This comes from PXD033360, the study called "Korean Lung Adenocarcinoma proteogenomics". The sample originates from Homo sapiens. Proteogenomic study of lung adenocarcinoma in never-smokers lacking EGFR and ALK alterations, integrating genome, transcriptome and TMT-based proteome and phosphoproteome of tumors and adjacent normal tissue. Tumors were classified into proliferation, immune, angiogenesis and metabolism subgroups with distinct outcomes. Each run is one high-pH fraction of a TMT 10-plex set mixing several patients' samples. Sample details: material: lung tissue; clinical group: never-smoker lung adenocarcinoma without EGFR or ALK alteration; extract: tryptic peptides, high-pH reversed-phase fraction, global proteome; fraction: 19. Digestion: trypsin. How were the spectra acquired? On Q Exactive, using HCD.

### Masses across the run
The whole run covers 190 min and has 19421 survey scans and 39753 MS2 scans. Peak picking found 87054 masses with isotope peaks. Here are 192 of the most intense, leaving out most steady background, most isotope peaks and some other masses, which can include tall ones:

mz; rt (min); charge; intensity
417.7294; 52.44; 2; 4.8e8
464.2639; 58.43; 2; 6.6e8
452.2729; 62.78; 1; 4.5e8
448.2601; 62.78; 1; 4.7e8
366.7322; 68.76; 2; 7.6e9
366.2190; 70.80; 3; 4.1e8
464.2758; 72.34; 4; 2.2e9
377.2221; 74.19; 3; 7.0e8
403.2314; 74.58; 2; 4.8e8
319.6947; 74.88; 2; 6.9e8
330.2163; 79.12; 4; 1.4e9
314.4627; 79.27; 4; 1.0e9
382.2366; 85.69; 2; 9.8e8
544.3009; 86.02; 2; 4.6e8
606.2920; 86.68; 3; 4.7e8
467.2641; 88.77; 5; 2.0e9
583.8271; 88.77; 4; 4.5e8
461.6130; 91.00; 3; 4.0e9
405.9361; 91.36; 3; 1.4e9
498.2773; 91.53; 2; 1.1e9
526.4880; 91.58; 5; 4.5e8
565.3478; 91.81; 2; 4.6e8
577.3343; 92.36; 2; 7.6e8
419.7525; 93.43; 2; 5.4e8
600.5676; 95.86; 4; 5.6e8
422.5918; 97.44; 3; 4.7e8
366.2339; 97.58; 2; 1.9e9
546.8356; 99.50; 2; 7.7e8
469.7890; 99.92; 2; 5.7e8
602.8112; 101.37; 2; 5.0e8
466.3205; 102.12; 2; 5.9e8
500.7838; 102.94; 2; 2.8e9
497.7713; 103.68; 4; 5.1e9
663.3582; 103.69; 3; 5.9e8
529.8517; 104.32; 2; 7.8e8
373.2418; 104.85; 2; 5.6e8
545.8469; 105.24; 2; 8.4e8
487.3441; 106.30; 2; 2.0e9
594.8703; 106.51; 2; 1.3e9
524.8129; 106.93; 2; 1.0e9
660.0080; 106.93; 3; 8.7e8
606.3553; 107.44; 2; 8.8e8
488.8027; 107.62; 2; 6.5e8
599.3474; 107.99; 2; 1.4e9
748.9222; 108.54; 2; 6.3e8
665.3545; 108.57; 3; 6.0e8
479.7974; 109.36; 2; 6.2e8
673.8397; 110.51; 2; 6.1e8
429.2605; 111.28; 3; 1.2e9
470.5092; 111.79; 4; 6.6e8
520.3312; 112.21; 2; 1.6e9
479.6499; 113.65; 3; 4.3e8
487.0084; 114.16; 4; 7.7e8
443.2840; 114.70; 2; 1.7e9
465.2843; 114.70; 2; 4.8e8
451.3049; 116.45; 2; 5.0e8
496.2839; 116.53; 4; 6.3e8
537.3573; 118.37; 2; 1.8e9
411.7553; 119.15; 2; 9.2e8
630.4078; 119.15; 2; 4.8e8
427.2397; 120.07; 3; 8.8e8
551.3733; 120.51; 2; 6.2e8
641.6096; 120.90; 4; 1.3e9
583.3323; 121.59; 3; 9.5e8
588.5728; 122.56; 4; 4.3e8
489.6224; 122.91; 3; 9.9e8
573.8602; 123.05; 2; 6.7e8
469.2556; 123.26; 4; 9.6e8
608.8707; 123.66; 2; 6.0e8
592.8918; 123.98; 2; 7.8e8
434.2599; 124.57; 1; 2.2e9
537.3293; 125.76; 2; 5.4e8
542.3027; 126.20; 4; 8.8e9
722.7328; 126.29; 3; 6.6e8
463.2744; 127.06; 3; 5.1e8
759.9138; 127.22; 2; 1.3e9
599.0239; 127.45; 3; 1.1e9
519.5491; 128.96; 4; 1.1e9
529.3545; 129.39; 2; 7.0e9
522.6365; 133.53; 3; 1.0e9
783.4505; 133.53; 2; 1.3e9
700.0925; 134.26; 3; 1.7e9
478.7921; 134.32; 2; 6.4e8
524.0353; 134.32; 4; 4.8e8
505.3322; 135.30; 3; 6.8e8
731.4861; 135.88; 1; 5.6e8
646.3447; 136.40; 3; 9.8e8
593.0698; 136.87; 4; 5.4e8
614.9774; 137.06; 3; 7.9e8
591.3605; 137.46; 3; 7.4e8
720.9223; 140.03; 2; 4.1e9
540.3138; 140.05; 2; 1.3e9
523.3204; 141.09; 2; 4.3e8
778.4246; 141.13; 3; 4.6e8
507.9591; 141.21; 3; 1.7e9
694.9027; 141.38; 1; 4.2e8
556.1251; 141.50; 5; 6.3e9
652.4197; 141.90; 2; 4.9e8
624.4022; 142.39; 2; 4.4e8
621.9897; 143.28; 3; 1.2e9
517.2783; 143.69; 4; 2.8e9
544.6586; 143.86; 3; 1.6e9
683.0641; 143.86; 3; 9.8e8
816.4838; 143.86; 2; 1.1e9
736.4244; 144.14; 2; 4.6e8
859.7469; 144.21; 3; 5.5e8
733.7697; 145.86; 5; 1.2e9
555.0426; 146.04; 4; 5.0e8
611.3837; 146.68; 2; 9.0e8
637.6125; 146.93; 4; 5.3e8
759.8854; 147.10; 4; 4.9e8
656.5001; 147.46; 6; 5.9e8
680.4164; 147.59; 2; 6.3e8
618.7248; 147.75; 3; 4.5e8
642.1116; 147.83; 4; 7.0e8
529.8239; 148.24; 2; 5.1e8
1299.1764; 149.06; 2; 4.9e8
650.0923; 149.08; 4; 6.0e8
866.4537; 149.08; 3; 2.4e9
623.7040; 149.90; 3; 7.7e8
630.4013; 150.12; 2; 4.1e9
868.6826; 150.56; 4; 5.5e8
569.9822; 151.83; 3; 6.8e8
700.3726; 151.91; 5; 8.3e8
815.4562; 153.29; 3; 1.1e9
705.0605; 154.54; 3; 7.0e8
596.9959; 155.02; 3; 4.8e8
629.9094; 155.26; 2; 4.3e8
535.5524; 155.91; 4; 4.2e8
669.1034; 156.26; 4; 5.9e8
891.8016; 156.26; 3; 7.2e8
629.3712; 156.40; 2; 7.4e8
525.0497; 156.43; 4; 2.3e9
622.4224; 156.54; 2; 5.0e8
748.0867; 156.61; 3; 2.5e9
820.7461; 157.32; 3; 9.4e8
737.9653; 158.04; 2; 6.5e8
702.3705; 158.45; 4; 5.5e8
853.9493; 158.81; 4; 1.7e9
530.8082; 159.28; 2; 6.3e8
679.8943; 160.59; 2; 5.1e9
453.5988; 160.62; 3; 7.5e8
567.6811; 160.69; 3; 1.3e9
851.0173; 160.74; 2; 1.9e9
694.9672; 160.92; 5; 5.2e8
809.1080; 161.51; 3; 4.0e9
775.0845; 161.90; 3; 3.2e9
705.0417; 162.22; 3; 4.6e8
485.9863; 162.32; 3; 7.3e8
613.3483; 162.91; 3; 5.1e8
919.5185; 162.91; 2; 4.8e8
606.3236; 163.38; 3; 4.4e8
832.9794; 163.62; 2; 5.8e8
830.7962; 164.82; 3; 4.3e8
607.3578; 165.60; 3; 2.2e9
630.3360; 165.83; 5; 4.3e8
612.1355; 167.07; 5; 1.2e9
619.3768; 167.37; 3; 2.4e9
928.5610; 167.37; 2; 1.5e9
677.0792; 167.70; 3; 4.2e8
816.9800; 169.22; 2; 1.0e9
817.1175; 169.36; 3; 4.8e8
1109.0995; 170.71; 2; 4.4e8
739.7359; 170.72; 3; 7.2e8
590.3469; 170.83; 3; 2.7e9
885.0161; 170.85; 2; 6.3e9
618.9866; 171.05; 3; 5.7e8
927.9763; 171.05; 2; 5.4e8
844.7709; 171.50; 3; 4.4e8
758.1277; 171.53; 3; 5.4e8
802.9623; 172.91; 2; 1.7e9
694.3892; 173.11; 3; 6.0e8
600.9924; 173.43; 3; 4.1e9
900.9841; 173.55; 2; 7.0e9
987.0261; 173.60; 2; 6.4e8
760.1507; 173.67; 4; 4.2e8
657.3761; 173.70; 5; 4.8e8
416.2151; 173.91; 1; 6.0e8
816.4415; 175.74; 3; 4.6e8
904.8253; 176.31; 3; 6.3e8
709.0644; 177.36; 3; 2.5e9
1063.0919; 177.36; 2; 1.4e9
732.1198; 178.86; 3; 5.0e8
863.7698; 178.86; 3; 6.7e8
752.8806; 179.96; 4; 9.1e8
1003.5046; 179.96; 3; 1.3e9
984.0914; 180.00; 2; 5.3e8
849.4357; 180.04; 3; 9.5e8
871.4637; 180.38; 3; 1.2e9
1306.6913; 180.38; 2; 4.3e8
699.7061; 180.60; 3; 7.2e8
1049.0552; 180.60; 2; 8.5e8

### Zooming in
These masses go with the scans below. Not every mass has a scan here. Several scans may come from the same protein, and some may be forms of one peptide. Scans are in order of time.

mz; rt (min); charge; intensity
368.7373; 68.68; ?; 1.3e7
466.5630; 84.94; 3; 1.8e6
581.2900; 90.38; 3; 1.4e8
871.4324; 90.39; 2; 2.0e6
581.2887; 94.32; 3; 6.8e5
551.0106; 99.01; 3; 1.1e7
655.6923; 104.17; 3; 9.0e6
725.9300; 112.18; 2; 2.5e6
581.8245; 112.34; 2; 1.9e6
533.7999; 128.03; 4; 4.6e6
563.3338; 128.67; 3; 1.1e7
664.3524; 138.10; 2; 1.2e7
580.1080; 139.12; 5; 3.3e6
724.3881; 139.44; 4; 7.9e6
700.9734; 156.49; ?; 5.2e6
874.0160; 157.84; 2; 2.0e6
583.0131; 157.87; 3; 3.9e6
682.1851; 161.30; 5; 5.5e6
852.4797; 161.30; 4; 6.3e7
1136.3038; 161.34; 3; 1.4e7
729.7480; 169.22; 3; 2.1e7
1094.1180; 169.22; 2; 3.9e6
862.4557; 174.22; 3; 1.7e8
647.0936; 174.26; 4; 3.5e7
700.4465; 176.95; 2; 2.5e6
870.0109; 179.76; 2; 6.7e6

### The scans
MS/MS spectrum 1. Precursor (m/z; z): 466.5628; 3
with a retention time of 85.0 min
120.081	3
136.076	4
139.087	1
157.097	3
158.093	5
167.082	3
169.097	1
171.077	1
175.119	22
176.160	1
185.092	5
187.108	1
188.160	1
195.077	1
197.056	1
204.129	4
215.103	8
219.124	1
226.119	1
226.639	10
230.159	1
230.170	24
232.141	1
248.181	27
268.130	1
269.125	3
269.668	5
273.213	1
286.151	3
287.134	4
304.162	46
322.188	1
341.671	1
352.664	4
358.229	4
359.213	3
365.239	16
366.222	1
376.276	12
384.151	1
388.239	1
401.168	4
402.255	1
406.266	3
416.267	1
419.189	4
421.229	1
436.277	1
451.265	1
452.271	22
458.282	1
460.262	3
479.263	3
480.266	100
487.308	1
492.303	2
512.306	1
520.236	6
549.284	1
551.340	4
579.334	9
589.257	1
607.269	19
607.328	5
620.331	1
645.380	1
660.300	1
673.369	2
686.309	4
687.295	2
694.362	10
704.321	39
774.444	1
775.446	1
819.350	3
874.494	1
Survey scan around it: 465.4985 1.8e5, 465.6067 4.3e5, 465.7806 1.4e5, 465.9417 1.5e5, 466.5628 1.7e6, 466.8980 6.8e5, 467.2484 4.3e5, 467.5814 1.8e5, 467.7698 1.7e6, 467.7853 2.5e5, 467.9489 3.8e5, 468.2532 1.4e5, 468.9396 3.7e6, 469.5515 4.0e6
Annotation:
y1	175.119
y2	304.162
y3	419.189
y4	520.236
y5	607.269
y6	704.321
y6(2+)	352.664
y7	819.350
b2	480.266
b3	579.334
b4	694.362
y1-17	158.093
y2-18	286.151
y2-17	287.134
y5-18	589.257
y6-18	686.309
y6-17	687.295
a2	452.271
a3	551.340
int. PS-28	157.097
int. PS-18	167.082
int. PS	185.092
int. VD-28	187.108
int. VD	215.103
int. DPST	401.168
Y immonium	136.076
whole tag	230.170
Likeliest peptide: (tmt)-SYVDPSTDER 0.99

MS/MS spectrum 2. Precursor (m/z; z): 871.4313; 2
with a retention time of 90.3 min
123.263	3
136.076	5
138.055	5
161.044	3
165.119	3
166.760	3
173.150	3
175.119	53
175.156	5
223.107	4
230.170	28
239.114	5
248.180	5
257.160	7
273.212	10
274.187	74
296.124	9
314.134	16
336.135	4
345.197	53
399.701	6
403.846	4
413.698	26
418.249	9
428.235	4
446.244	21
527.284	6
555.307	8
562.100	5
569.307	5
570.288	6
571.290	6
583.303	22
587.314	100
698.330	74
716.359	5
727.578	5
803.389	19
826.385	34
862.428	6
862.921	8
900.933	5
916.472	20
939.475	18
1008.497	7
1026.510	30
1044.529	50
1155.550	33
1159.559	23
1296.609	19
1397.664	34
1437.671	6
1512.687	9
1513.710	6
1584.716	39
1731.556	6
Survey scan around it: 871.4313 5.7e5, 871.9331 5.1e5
Annotation:
y1	175.119
y2	274.187
y5	587.314
y6	716.359
y7	803.389
y8	916.472
y9	1044.529
y10	1159.559
y11	1296.609
y12	1397.664
b1	345.197
b2	446.244
b3	583.303
b4	698.330
b5	826.385
b6	939.475
b7	1026.510
b8	1155.550
y2-17	257.160
y5-18	569.307
y5-17	570.288
b2-18	428.235
b7-18	1008.497
a2	418.249
a3	555.307
precursor-18(2+)	862.428
precursor-17(2+)	862.921
int. TH	239.114
int. SEP-18	296.124
int. SEP	314.134
whole tag	230.170
Likeliest peptide: (tmt)-DTHDQLSEPSEVR 0.99

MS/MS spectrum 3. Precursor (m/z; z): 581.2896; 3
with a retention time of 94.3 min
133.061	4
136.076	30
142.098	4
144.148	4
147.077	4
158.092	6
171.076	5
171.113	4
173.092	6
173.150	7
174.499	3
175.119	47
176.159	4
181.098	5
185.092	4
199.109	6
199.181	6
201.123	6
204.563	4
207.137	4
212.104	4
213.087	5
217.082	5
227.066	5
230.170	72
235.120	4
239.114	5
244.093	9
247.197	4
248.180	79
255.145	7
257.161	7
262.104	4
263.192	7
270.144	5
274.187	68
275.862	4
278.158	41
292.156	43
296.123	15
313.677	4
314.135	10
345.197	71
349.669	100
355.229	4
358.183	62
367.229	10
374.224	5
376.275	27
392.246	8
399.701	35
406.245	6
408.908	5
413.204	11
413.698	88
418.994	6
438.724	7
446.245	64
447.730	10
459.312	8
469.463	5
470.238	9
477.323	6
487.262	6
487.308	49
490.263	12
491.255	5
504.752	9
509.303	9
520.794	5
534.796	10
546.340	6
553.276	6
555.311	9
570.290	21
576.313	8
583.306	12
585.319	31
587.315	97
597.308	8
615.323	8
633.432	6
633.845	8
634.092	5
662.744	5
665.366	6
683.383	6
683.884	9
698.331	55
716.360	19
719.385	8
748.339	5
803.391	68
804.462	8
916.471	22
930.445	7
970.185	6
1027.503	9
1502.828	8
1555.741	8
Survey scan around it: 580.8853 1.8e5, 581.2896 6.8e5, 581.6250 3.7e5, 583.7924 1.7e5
The same neutral mass as scan 2, in a different charge state, but 4 min later. Recurring here: that scan's b3, b4, y1, y2, y5, y6, y7 and y8.
Annotation:
y1	175.119
y2	274.187
y4	490.263
y5	587.315
y6	716.360
y7	803.391
y8	916.471
b1	345.197
b2	446.245
b3	583.306
b3(2+)	292.156
b4	698.331
b4(2+)	349.669
b5(2+)	413.698
b6(2+)	470.238
y1-17	158.092
y2-17	257.161
y5-17	570.290
y9-17	1027.503
b7-18(2+)	504.752
a3	555.311
int. PS	185.092
int. LS	201.123
int. SE	217.082
int. TH	239.114
int. DQ	244.093
int. SEP-18	296.123
int. SEP	314.135
int. PSEV	413.204
whole tag	230.170
Likeliest peptide: (tmt)-DTHDQLSEPSEVR 0.99

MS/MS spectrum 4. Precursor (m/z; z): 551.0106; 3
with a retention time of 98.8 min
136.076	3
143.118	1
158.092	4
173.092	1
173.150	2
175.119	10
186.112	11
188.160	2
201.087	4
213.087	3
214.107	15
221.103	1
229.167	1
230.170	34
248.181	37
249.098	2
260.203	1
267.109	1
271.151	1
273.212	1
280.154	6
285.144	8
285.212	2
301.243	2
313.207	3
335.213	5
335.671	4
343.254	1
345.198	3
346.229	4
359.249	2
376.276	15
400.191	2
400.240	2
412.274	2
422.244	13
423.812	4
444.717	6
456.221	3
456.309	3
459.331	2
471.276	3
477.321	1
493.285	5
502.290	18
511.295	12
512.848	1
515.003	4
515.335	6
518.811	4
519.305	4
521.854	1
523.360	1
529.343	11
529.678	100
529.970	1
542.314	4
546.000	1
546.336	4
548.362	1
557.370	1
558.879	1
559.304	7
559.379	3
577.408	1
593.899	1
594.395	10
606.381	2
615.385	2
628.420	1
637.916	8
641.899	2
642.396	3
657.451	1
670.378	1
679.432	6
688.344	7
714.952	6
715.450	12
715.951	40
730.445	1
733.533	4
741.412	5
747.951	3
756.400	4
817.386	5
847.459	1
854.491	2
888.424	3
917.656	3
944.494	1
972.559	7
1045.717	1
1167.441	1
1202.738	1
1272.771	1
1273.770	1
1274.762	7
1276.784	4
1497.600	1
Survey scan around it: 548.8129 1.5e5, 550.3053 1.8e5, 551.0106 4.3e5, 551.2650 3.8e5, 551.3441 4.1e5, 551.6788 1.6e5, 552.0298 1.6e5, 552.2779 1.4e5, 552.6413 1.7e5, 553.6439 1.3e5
Annotation:
y1	376.276
y2	733.533
y3(2+)	423.812
y4	917.656
y4(2+)	459.331
y5	1045.717
y5(2+)	523.360
y6(2+)	558.879
y7(2+)	594.395
y8(2+)	637.916
y1-17	359.249
b2-64	400.240
b3-64	471.276
b4-64	542.314
b6-64	741.412
b7-64	854.491
precursor-64(3+)	529.678
whole tag	230.170
Likeliest peptide: (tmt)-M(ox)SAAQALK(tmt)K(tmt) 0.90

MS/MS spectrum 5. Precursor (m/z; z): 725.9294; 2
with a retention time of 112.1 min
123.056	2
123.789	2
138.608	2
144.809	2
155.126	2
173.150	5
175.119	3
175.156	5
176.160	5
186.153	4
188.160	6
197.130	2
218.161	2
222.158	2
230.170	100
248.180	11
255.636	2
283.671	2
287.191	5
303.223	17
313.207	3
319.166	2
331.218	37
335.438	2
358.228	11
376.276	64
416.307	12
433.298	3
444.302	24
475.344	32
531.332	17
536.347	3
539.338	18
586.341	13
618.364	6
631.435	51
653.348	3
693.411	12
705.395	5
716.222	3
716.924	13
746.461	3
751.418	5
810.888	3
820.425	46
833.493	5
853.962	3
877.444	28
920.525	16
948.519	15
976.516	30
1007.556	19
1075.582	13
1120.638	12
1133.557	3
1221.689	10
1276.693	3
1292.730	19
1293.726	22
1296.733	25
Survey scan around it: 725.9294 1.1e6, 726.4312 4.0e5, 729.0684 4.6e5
Annotation:
y1	376.276
y2	475.344
y4	631.435
y5	746.461
y6	833.493
y7	920.525
y8	1007.556
y9	1120.638
b1	331.218
b2	444.302
b3	531.332
b4	618.364
b5	705.395
b6	820.425
b7	877.444
b8	976.516
b9	1075.582
a1	303.223
a2	416.307
a8	948.519
precursor-18(2+)	716.924
whole tag	230.170
Likeliest peptide: (tmt)-TISSSDGVVK(tmt) 0.99

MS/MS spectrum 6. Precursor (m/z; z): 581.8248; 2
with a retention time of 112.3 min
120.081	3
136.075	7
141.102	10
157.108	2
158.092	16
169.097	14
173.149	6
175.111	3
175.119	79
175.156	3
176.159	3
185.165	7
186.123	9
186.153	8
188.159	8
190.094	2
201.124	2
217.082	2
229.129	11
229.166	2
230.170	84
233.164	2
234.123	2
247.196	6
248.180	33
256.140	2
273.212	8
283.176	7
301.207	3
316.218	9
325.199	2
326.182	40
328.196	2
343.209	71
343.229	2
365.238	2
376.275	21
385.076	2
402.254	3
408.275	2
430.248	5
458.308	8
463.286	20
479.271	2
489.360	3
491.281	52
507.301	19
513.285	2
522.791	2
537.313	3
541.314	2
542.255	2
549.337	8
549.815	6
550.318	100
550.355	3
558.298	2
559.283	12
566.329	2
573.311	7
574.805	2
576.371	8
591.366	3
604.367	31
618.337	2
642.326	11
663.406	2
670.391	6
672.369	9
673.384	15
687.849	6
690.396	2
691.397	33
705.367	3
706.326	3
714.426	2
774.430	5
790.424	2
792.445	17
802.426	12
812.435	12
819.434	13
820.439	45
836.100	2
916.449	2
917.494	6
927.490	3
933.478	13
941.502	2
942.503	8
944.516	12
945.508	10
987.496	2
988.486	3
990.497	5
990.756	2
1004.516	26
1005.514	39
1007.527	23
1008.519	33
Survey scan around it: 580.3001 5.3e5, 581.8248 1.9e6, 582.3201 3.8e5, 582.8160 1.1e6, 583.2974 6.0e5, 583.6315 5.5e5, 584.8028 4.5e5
Annotation:
y1	175.119
y3	343.209
y5	559.283
y6	672.369
y7	819.434
b2	491.281
b3	604.367
b4	691.397
b5	820.439
b6	917.494
y1-18	157.108
y1-17	158.092
y2-17	229.129
y3-18	325.199
y3-17	326.182
y5-17	542.255
b4-18	673.384
b5-18	802.426
a1	316.218
a2	463.286
a3	576.371
a4	663.406
a5	792.445
precursor-17(2+)	573.311
int. PA-28	141.102
int. PA	169.097
int. IS	201.124
int. SE	217.082
F immonium	120.081
whole tag	230.170
Likeliest peptide: (tmt)-NFISEPAR 0.99

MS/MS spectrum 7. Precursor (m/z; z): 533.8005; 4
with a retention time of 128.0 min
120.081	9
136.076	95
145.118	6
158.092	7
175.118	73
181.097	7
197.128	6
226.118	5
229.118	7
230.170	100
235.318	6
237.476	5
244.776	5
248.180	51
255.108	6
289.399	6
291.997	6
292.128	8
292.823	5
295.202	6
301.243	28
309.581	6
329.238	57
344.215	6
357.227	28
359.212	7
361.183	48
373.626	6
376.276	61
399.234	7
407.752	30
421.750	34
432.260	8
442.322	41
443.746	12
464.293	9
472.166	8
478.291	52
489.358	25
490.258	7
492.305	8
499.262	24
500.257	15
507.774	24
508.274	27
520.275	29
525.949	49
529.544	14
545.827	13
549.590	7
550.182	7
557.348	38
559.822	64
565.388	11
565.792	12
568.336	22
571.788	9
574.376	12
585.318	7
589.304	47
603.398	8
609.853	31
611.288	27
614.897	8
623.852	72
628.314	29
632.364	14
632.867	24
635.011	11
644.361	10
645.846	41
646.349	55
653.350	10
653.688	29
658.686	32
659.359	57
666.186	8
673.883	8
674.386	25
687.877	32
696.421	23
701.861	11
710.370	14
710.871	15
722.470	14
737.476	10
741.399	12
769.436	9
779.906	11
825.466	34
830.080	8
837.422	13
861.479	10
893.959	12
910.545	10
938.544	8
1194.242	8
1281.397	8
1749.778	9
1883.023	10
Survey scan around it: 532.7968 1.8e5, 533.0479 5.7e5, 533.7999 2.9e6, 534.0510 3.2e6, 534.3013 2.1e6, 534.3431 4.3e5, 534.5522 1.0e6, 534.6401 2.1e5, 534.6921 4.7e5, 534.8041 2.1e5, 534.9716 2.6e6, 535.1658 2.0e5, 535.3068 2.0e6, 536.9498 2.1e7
Annotation:
y1	175.118
y3	361.183
y3(2+)	181.097
y7(2+)	443.746
y8(2+)	507.774
y9(2+)	589.304
y10(2+)	645.846
y11(2+)	710.370
y12(3+)	525.949
b1	329.238
b2	442.322
b3	557.348
b4(2+)	357.227
b5(2+)	421.750
b6(2+)	478.291
b7(2+)	559.822
b8(2+)	623.852
b9(2+)	687.877
y1-17	158.092
y4-17	500.257
y5-17	628.314
y6-17	741.399
y8-17(2+)	499.262
y11-17(2+)	701.861
y12-17(2+)	779.906
y13-17(2+)	837.422
y14-17(2+)	893.959
b4-17	696.421
b5-17	825.466
b6-17	938.544
a1	301.243
precursor-17(4+)	529.544
int. ID	229.118
int. YQ	292.128
int. REL	399.234
Y immonium	136.076
whole tag	230.170
y8(2+) M+1	508.274
y10(2+) M+1	646.349
y11(2+) M+1	710.871
Likeliest peptide: (tmt)-VIDRELYQQLQRGER 0.99

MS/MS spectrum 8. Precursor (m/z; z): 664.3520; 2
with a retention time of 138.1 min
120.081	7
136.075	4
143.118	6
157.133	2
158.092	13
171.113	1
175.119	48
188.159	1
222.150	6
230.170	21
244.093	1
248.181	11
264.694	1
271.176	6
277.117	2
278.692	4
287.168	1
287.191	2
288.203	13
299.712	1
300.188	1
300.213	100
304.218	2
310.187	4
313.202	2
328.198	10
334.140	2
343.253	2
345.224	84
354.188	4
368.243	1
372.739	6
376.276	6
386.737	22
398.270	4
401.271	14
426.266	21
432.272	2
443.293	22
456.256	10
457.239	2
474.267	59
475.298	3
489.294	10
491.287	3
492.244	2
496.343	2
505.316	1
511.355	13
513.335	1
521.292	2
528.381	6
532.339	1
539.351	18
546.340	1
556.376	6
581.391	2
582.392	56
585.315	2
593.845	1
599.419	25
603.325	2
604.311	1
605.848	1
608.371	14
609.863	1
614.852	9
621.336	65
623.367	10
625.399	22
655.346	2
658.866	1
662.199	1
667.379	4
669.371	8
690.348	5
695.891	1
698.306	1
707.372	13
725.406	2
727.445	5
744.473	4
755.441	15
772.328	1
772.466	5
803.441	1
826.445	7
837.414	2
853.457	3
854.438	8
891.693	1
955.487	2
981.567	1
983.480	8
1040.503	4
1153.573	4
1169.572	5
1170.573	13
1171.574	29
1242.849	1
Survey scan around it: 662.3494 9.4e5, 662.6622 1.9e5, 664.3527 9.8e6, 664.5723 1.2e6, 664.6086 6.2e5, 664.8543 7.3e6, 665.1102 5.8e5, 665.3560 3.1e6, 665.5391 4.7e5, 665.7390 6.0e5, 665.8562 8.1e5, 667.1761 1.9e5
Annotation:
y1	175.119
y2	288.203
y3	345.224
y4	474.267
y5	621.336
y6	772.328
b1	287.191
b2	443.293
b3	556.376
b4	707.372
b4(2+)	354.188
b5	854.438
b6	983.480
b6(2+)	492.244
b7	1040.503
y1-17	158.092
y2-17	271.176
y3-17	328.198
y4-18	456.256
y4-17	457.239
y5-18	603.325
y5-17	604.311
b2-17	426.266
b3-17	539.351
b4-17	690.348
b5-17	837.414
a3	528.381
a5	826.445
a6	955.487
precursor-18(2+)	655.346
int. GL-28	143.118
int. GL	171.113
int. FE	277.117
int. FEG	334.140
F immonium	120.081
whole tag	230.170
Likeliest peptide: (tmt)-GRLC(triox)FEGLR 0.90

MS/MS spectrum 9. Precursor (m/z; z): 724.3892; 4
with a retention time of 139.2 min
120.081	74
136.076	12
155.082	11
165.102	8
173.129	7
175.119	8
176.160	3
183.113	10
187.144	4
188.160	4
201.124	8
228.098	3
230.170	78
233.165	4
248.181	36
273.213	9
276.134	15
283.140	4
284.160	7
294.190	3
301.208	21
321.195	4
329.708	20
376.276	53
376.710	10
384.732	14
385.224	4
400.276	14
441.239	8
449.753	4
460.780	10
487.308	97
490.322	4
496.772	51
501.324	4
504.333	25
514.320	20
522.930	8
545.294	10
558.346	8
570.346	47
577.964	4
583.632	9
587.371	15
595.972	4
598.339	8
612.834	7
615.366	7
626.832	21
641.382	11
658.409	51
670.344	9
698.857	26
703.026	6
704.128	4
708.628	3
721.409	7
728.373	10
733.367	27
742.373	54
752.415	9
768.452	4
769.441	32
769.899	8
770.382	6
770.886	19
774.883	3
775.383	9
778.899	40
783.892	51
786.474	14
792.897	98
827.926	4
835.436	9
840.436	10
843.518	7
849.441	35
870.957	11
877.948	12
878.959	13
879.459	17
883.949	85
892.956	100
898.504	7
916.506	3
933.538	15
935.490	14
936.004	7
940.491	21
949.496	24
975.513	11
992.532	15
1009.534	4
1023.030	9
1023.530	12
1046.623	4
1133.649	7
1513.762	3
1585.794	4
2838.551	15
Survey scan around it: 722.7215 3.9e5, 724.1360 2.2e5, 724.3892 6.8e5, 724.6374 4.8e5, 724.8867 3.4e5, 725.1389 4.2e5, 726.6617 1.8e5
Annotation:
y1	376.276
y2	504.333
b1	301.208
b2	400.276
b3	501.324
b4	558.346
b5	721.409
b7	992.532
b7(2+)	496.772
b8(2+)	545.294
b9(2+)	626.832
b10(2+)	670.344
b11(2+)	698.857
b12(2+)	742.373
b13(2+)	792.897
b14(2+)	849.441
b15(2+)	892.956
b16(2+)	949.496
b17(2+)	1023.030
y2-17	487.308
y3-64	587.371
y4-64	658.409
y6-64	933.538
y7-64	1046.623
y8-64	1133.649
b7-17	975.513
b12-18(2+)	733.367
b13-18(2+)	783.892
b14-18(2+)	840.436
b15-18(2+)	883.949
b16-18(2+)	940.491
a1	273.213
int. VT-28	173.129
int. VT-18	183.113
int. VT	201.124
int. FQ	276.134
F immonium	120.081
Y immonium	136.076
whole tag	230.170
b17(2+) M+1	1023.530
Likeliest peptide: (tmt)-AVTGYRDPYSGSTISLFQAM(ox)QK(tmt) 0.90

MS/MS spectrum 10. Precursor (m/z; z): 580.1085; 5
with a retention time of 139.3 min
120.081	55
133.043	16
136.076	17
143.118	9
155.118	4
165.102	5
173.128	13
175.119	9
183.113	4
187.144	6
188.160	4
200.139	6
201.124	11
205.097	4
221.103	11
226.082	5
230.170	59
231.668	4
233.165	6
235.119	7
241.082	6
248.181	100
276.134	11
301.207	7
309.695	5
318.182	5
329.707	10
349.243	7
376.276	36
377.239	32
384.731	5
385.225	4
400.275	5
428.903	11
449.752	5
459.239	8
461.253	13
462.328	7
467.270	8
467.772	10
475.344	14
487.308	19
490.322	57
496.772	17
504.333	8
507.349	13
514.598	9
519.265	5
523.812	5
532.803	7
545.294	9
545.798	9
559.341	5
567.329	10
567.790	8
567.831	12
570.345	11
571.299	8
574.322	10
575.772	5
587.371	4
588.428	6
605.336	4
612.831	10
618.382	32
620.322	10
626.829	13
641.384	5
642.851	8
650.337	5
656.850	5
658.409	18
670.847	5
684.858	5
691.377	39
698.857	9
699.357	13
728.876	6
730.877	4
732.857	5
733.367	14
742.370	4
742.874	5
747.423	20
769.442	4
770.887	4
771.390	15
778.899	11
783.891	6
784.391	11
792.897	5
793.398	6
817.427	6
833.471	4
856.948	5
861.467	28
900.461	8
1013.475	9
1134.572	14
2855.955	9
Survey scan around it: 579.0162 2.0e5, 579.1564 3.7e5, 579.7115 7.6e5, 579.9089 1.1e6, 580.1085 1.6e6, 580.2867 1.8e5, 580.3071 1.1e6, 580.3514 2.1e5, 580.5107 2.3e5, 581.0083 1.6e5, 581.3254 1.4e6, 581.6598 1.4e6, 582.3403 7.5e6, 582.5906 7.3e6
Annotation:
y1	376.276
y2	504.333
b1	301.207
b2	400.275
b7(2+)	496.772
b8(2+)	545.294
b9(2+)	626.829
b11(2+)	698.857
b12(2+)	742.370
b13(2+)	792.897
y2-17	487.308
y3-64	587.371
y4-64	658.409
b12-18(2+)	733.367
b13-18(2+)	783.891
F immonium	120.081
Y immonium	136.076
whole tag	230.170
b8(2+) M+1	545.798
b11(2+) M+1	699.357
b12(2+) M+1	742.874
b13-18(2+) M+1	784.391
b13(2+) M+1	793.398
Likeliest peptide: (tmt)-AVTGYRDPYSGSTISLFQAM(ox)QK(tmt) isolated at M+2 0.90

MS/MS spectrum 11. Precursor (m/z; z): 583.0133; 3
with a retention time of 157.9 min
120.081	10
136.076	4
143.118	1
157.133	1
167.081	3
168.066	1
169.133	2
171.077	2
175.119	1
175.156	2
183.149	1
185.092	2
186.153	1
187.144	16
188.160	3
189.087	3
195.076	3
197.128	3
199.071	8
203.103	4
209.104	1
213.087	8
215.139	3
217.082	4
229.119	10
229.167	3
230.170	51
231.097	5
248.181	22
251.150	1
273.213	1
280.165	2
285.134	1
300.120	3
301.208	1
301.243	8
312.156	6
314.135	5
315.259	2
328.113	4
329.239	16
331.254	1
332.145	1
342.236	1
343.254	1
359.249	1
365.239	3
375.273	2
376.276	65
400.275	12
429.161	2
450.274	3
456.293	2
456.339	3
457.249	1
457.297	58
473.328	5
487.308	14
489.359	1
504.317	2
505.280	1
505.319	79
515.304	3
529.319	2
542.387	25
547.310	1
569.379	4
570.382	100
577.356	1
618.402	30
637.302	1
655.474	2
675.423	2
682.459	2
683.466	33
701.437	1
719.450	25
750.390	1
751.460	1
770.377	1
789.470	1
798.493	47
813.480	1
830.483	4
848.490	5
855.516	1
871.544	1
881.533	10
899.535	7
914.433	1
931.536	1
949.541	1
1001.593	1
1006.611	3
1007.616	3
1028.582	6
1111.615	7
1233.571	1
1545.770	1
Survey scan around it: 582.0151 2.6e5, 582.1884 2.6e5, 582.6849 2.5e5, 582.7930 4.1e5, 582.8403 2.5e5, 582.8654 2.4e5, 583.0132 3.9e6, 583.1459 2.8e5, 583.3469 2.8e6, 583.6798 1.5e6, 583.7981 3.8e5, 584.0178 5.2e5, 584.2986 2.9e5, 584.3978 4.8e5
Annotation:
y1	376.276
y2	505.319
y3	618.402
y4	719.450
y5	848.490
y6	949.541
b1	329.239
b2	400.275
b3	457.297
b4	570.382
b5	683.466
b6	798.493
b7	899.535
b8	1028.582
y1-17	359.249
y2-18	487.308
y4-18	701.437
y5-18	830.483
y6-18	931.536
b7-18	881.533
b9-18	1111.615
a1	301.243
a4	542.387
a5	655.474
a7	871.544
int. TL-28	187.144
int. DT-28	189.087
int. TL-18	197.128
int. DT-18	199.071
int. TE-28	203.103
int. TE-18	213.087
int. TL	215.139
int. DT	217.082
int. LD	229.119
int. TE	231.097
int. TET-18	314.135
int. TET	332.145
whole tag	230.170
Likeliest peptide: (tmt)-VAGILDTETLEK(tmt) 0.99

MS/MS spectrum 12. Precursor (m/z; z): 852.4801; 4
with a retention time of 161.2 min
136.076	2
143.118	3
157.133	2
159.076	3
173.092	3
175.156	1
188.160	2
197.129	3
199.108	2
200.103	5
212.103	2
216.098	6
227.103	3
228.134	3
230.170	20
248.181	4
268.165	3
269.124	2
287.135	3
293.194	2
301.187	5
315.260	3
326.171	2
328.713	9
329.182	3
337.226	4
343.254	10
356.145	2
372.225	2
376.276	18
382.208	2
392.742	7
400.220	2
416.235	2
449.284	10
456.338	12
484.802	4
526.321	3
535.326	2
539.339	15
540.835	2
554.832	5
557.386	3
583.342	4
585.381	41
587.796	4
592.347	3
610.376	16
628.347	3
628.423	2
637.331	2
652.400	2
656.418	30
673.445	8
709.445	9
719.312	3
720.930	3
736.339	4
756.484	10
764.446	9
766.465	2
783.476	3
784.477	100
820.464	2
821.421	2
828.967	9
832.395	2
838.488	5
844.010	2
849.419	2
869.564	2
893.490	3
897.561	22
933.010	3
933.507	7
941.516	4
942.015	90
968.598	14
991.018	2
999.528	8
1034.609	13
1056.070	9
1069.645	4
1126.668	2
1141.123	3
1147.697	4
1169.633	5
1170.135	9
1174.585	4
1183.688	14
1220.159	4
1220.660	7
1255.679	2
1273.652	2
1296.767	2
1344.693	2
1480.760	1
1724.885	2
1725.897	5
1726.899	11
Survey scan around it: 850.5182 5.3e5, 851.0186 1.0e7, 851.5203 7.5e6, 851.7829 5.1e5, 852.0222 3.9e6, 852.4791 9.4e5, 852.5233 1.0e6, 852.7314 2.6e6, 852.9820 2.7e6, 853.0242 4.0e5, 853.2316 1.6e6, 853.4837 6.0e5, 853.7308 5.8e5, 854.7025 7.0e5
Annotation:
y1	376.276
y2	539.339
y3	610.376
y4	709.445
y5	838.488
y7	1034.609
y8	1147.697
y9(2+)	652.400
y10(2+)	720.930
y11(2+)	764.446
y12(2+)	828.967
y13(2+)	893.490
y14(2+)	942.015
y14(3+)	628.347
y15(2+)	999.528
y16(2+)	1056.070
y18(2+)	1141.123
y19(2+)	1169.633
y20(2+)	1220.159
y21(2+)	1255.679
y24(3+)	941.516
b1	343.254
b2	456.338
b3	585.381
b4	656.418
b5	784.477
b6	897.561
b7	968.598
b8	1069.645
b9	1126.668
b10	1183.688
b11	1296.767
y14-18(2+)	933.010
y14-17(2+)	933.507
y15-17(2+)	991.018
b5-18	766.465
a1	315.260
a3	557.386
a4	628.423
a5	756.484
a6	869.564
int. TG	159.076
int. AT	173.092
int. PV	197.129
int. PE-28	199.108
int. AQ	200.103
int. TGG	216.098
int. PE	227.103
int. GGI	228.134
int. ATGG	287.135
int. IDP	326.171
int. TGGI	329.182
int. PEE	356.145
int. PEESHR	736.339
Y immonium	136.076
whole tag	230.170
y19(2+) M+1	1170.135
y20(2+) M+1	1220.660
Likeliest peptide: (tmt)-LLEAQIATGGIIDPEESHRLPVEVAYK(tmt) 0.99

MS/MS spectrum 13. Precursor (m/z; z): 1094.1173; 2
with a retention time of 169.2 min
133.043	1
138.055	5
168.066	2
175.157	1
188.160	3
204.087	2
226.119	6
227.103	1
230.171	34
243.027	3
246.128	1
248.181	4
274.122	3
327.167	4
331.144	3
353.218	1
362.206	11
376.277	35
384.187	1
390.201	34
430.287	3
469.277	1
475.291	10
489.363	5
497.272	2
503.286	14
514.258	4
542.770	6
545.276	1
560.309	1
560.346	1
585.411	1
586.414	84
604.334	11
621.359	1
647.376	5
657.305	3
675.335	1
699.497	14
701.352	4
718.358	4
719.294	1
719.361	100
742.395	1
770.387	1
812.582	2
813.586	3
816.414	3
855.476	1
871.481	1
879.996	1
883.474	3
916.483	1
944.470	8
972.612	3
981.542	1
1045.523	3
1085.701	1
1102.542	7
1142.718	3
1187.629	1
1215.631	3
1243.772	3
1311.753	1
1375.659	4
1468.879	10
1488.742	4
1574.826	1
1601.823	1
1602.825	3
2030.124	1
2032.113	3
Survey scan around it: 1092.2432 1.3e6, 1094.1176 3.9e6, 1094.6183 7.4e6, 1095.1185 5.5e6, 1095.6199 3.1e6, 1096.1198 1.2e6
Annotation:
y1	376.277
y2	489.363
y3	586.414
y4	699.497
y5	812.582
y6	972.612
y7	1085.701
y8	1142.718
y9	1243.772
y11	1468.879
b1	390.201
b2	503.286
b3	604.334
b4	719.361
b5	816.414
b6	944.470
b7	1045.523
b8	1102.542
b9	1215.631
b10	1375.659
b11	1488.742
b12	1601.823
b4-18	701.352
a1	362.206
a2	475.291
a6	916.483
a9	1187.629
int. PQ	226.119
int. LC(cam)-28	246.128
int. LC(cam)	274.122
int. PQT	327.167
int. GLC(cam)	331.144
int. PQTG	384.187
int. PQTGL	497.272
int. PQTGLC(cam)	657.305
C(cam) immonium	133.043
whole tag	230.171
y5 M+1	813.586
Likeliest peptide: (tmt)-C(cam)ITDPQTGLC(cam)LLPLK(tmt) 0.99

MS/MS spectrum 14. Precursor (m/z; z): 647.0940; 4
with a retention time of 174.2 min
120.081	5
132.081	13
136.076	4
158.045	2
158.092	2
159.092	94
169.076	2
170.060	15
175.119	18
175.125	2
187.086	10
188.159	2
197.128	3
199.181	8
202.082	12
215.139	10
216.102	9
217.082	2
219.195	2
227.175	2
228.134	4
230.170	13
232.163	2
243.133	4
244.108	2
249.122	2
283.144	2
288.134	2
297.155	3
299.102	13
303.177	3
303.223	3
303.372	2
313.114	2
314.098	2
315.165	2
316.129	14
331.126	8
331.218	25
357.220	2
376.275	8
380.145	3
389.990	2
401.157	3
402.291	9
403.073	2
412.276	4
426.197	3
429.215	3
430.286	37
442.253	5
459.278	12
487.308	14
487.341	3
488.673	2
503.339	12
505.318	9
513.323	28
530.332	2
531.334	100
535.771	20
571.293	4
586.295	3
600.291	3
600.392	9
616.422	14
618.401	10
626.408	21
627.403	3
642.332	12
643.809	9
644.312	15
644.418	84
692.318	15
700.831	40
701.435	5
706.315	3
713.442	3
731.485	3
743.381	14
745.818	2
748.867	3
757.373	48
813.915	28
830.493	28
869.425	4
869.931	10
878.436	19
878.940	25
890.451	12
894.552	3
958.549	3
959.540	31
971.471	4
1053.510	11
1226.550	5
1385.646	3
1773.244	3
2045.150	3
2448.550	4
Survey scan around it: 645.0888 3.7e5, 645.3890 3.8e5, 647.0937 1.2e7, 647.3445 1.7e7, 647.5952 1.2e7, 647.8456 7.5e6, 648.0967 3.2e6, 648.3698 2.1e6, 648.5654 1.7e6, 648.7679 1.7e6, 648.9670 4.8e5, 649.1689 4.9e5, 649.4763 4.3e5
Annotation:
y1	175.119
y3	459.278
y8(2+)	535.771
y9(2+)	600.291
y10(2+)	643.809
y11(2+)	700.831
y12(2+)	757.373
y13(2+)	813.915
y14(2+)	878.436
y15(2+)	971.471
b1	331.218
b2	430.286
b3	531.334
b4	644.418
b5	830.493
b6	959.540
y1-17	158.092
y3-17	442.253
y4-17	571.293
y5-17	642.332
y6-17	743.381
y7-17	890.451
y8-17	1053.510
y11-17(2+)	692.318
y14-18(2+)	869.425
b2-18	412.276
b3-18	513.323
b4-18	626.408
a1	303.223
a2	402.291
a3	503.339
a4	616.422
int. TI-18	197.128
int. II-28	199.181
int. NS	202.082
int. TI	215.139
int. SE	217.082
int. II	227.175
int. IN	228.134
int. EI	243.133
int. FT	249.122
int. WE-28	288.134
int. INS-18	297.155
int. NSE-18	313.114
int. INS	315.165
int. WE	316.129
int. NSE	331.126
int. SEY	380.145
int. IWE	429.215
F immonium	120.081
Y immonium	136.076
W immonium	159.092
whole tag	230.170
y14(2+) M+1	878.940
Likeliest peptide: (tmt)-TVTIWEIINSEYFTAEQRR 0.95

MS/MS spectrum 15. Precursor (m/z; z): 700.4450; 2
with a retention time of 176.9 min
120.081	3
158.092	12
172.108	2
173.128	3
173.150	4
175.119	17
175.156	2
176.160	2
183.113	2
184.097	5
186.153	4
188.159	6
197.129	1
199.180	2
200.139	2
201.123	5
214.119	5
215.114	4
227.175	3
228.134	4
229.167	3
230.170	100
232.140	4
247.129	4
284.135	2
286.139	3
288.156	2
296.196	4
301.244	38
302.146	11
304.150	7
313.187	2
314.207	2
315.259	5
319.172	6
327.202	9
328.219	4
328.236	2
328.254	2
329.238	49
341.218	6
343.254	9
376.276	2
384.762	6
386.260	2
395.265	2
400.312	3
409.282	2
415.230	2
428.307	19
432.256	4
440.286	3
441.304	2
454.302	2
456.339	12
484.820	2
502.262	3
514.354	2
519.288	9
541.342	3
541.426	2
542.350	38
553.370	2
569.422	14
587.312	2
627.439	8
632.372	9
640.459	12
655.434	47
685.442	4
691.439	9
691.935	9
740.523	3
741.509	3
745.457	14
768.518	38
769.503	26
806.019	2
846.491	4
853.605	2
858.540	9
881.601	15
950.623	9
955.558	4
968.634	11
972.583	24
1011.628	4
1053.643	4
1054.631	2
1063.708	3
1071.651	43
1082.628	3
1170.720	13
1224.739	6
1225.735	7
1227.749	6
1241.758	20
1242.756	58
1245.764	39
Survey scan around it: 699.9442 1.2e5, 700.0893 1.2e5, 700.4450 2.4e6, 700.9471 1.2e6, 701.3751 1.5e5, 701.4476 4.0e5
Annotation:
y1	175.119
y2	232.140
y3	319.172
y4	432.256
y5	519.288
y6	632.372
y7	745.457
y8	858.540
y9	972.583
y10	1071.651
b1	329.238
b2	428.307
b3	542.350
b4	655.434
b5	768.518
b6	881.601
b7	968.634
y1-17	158.092
y2-17	215.114
y3-17	302.146
y4-17	415.230
y5-17	502.262
y9-17	955.558
y10-18	1053.643
y10-17	1054.631
b7-18	950.623
b8-18	1063.708
a1	301.244
a2	400.312
a3	514.354
a4	627.439
a5	740.523
a6	853.605
precursor-18(2+)	691.439
precursor-17(2+)	691.935
int. LS-28	173.128
int. LS-18	183.113
int. LL-28	199.180
int. NL-28	200.139
int. LS	201.123
int. VN	214.119
int. LL	227.175
int. NL	228.134
int. SLS	288.156
int. LLS-18	296.196
int. LLS	314.207
int. VNL	327.202
int. NLL	341.218
int. VNLL	440.286
int. NLLL	454.302
whole tag	230.170
Likeliest peptide: (tmt)-VVNLLLSLSGR 0.99

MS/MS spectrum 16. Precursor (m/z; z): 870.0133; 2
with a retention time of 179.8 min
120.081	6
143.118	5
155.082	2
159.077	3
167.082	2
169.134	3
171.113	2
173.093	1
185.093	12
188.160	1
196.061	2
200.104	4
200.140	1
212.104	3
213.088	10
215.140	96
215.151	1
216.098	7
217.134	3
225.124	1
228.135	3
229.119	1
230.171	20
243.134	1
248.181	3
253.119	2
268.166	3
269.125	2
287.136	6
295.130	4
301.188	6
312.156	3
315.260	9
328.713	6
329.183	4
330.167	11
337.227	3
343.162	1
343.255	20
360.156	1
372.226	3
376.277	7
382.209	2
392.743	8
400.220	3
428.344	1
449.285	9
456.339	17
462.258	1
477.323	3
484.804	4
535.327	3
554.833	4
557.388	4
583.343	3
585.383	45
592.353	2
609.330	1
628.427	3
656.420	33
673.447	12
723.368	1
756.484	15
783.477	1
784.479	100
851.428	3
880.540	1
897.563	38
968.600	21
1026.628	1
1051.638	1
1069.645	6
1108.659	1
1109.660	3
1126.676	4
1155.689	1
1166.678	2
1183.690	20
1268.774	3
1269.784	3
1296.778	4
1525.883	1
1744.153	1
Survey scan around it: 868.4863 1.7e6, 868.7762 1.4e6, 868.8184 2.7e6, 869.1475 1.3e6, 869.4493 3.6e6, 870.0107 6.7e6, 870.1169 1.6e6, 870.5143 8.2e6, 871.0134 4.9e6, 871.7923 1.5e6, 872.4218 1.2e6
Annotation:
y2	215.140
y3	330.167
b1	343.255
b2	456.339
b3	585.383
b4	656.420
b5	784.479
b6	897.563
b7	968.600
b8	1069.645
b9	1126.676
b10	1183.690
b11	1296.778
y3-18	312.156
b6-17	880.540
b8-18	1051.638
b9-18	1108.659
a1	315.260
a2	428.344
a3	557.388
a4	628.427
a5	756.484
a10	1155.689
a11	1268.774
int. GI-28	143.118
int. AT-18	155.082
int. TG	159.077
int. GI	171.113
int. AT	173.093
int. DP-28	185.093
int. AQ	200.104
int. DP	213.088
int. TGG	216.098
int. LE-18	225.124
int. GGI	228.135
int. ID	229.119
int. LE	243.134
int. ATGG	287.136
int. TGGI	329.183
whole tag	230.171
a11 M+1	1269.784
Likeliest peptide: (tmt)-LLEAQIATGGIIDPV 0.99

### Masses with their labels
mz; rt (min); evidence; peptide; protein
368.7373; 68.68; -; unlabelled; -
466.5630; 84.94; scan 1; (tmt)-SYVDPSTDER; PLEC
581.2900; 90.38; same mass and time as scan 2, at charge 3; (tmt)-DTHDQLSEPSEVR; PLEC
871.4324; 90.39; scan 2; (tmt)-DTHDQLSEPSEVR; PLEC
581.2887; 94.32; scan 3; (tmt)-DTHDQLSEPSEVR; PLEC
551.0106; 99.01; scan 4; (tmt)-M(ox)SAAQALK(tmt)K(tmt); PLEC
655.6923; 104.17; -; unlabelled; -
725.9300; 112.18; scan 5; (tmt)-TISSSDGVVK(tmt); PLEC
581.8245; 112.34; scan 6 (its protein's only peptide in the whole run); (tmt)-NFISEPAR; FCHSD2 (rests on one peptide)
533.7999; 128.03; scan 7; (tmt)-VIDRELYQQLQRGER; PLEC
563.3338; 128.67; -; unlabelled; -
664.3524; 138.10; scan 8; (tmt)-GRLC(triox)FEGLR; PLEC
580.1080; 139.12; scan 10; (tmt)-AVTGYRDPYSGSTISLFQAM(ox)QK(tmt) isolated at M+2; PLEC
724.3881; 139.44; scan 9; (tmt)-AVTGYRDPYSGSTISLFQAM(ox)QK(tmt); PLEC
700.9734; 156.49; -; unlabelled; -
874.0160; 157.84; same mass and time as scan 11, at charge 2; (tmt)-VAGILDTETLEK(tmt); PLEC
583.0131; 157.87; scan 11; (tmt)-VAGILDTETLEK(tmt); PLEC
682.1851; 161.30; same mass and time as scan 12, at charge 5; (tmt)-LLEAQIATGGIIDPEESHRLPVEVAYK(tmt); PLEC
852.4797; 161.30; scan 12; (tmt)-LLEAQIATGGIIDPEESHRLPVEVAYK(tmt); PLEC
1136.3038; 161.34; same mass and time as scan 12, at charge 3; (tmt)-LLEAQIATGGIIDPEESHRLPVEVAYK(tmt); PLEC
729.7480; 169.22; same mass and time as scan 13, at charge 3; (tmt)-C(cam)ITDPQTGLC(cam)LLPLK(tmt); PLEC
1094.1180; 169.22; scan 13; (tmt)-C(cam)ITDPQTGLC(cam)LLPLK(tmt); PLEC
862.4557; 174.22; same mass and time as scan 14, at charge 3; (tmt)-TVTIWEIINSEYFTAEQRR; PLEC
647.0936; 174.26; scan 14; (tmt)-TVTIWEIINSEYFTAEQRR; PLEC
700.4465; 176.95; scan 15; (tmt)-VVNLLLSLSGR; SHROOM3 (or a close relative)
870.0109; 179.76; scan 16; (tmt)-LLEAQIATGGIIDPV; PLEC (or a close relative)

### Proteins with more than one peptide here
- Scans 1, 2, 3, 4, 5, 7, 8, 9, 10, 11, 12, 13, 14 and 16: 12 peptides of Plectin (PLEC, Q15149). These scans cover residues 3058-3076, 3107-3115, 3128-3142, 3569-3590, 3601-3615, 3969-3991, 4179-4205, 4245-4259, 4319-4328, 4417-4428 and 4505-4513 of its 4684 residues. 1 of the peptides could also come from a close relative.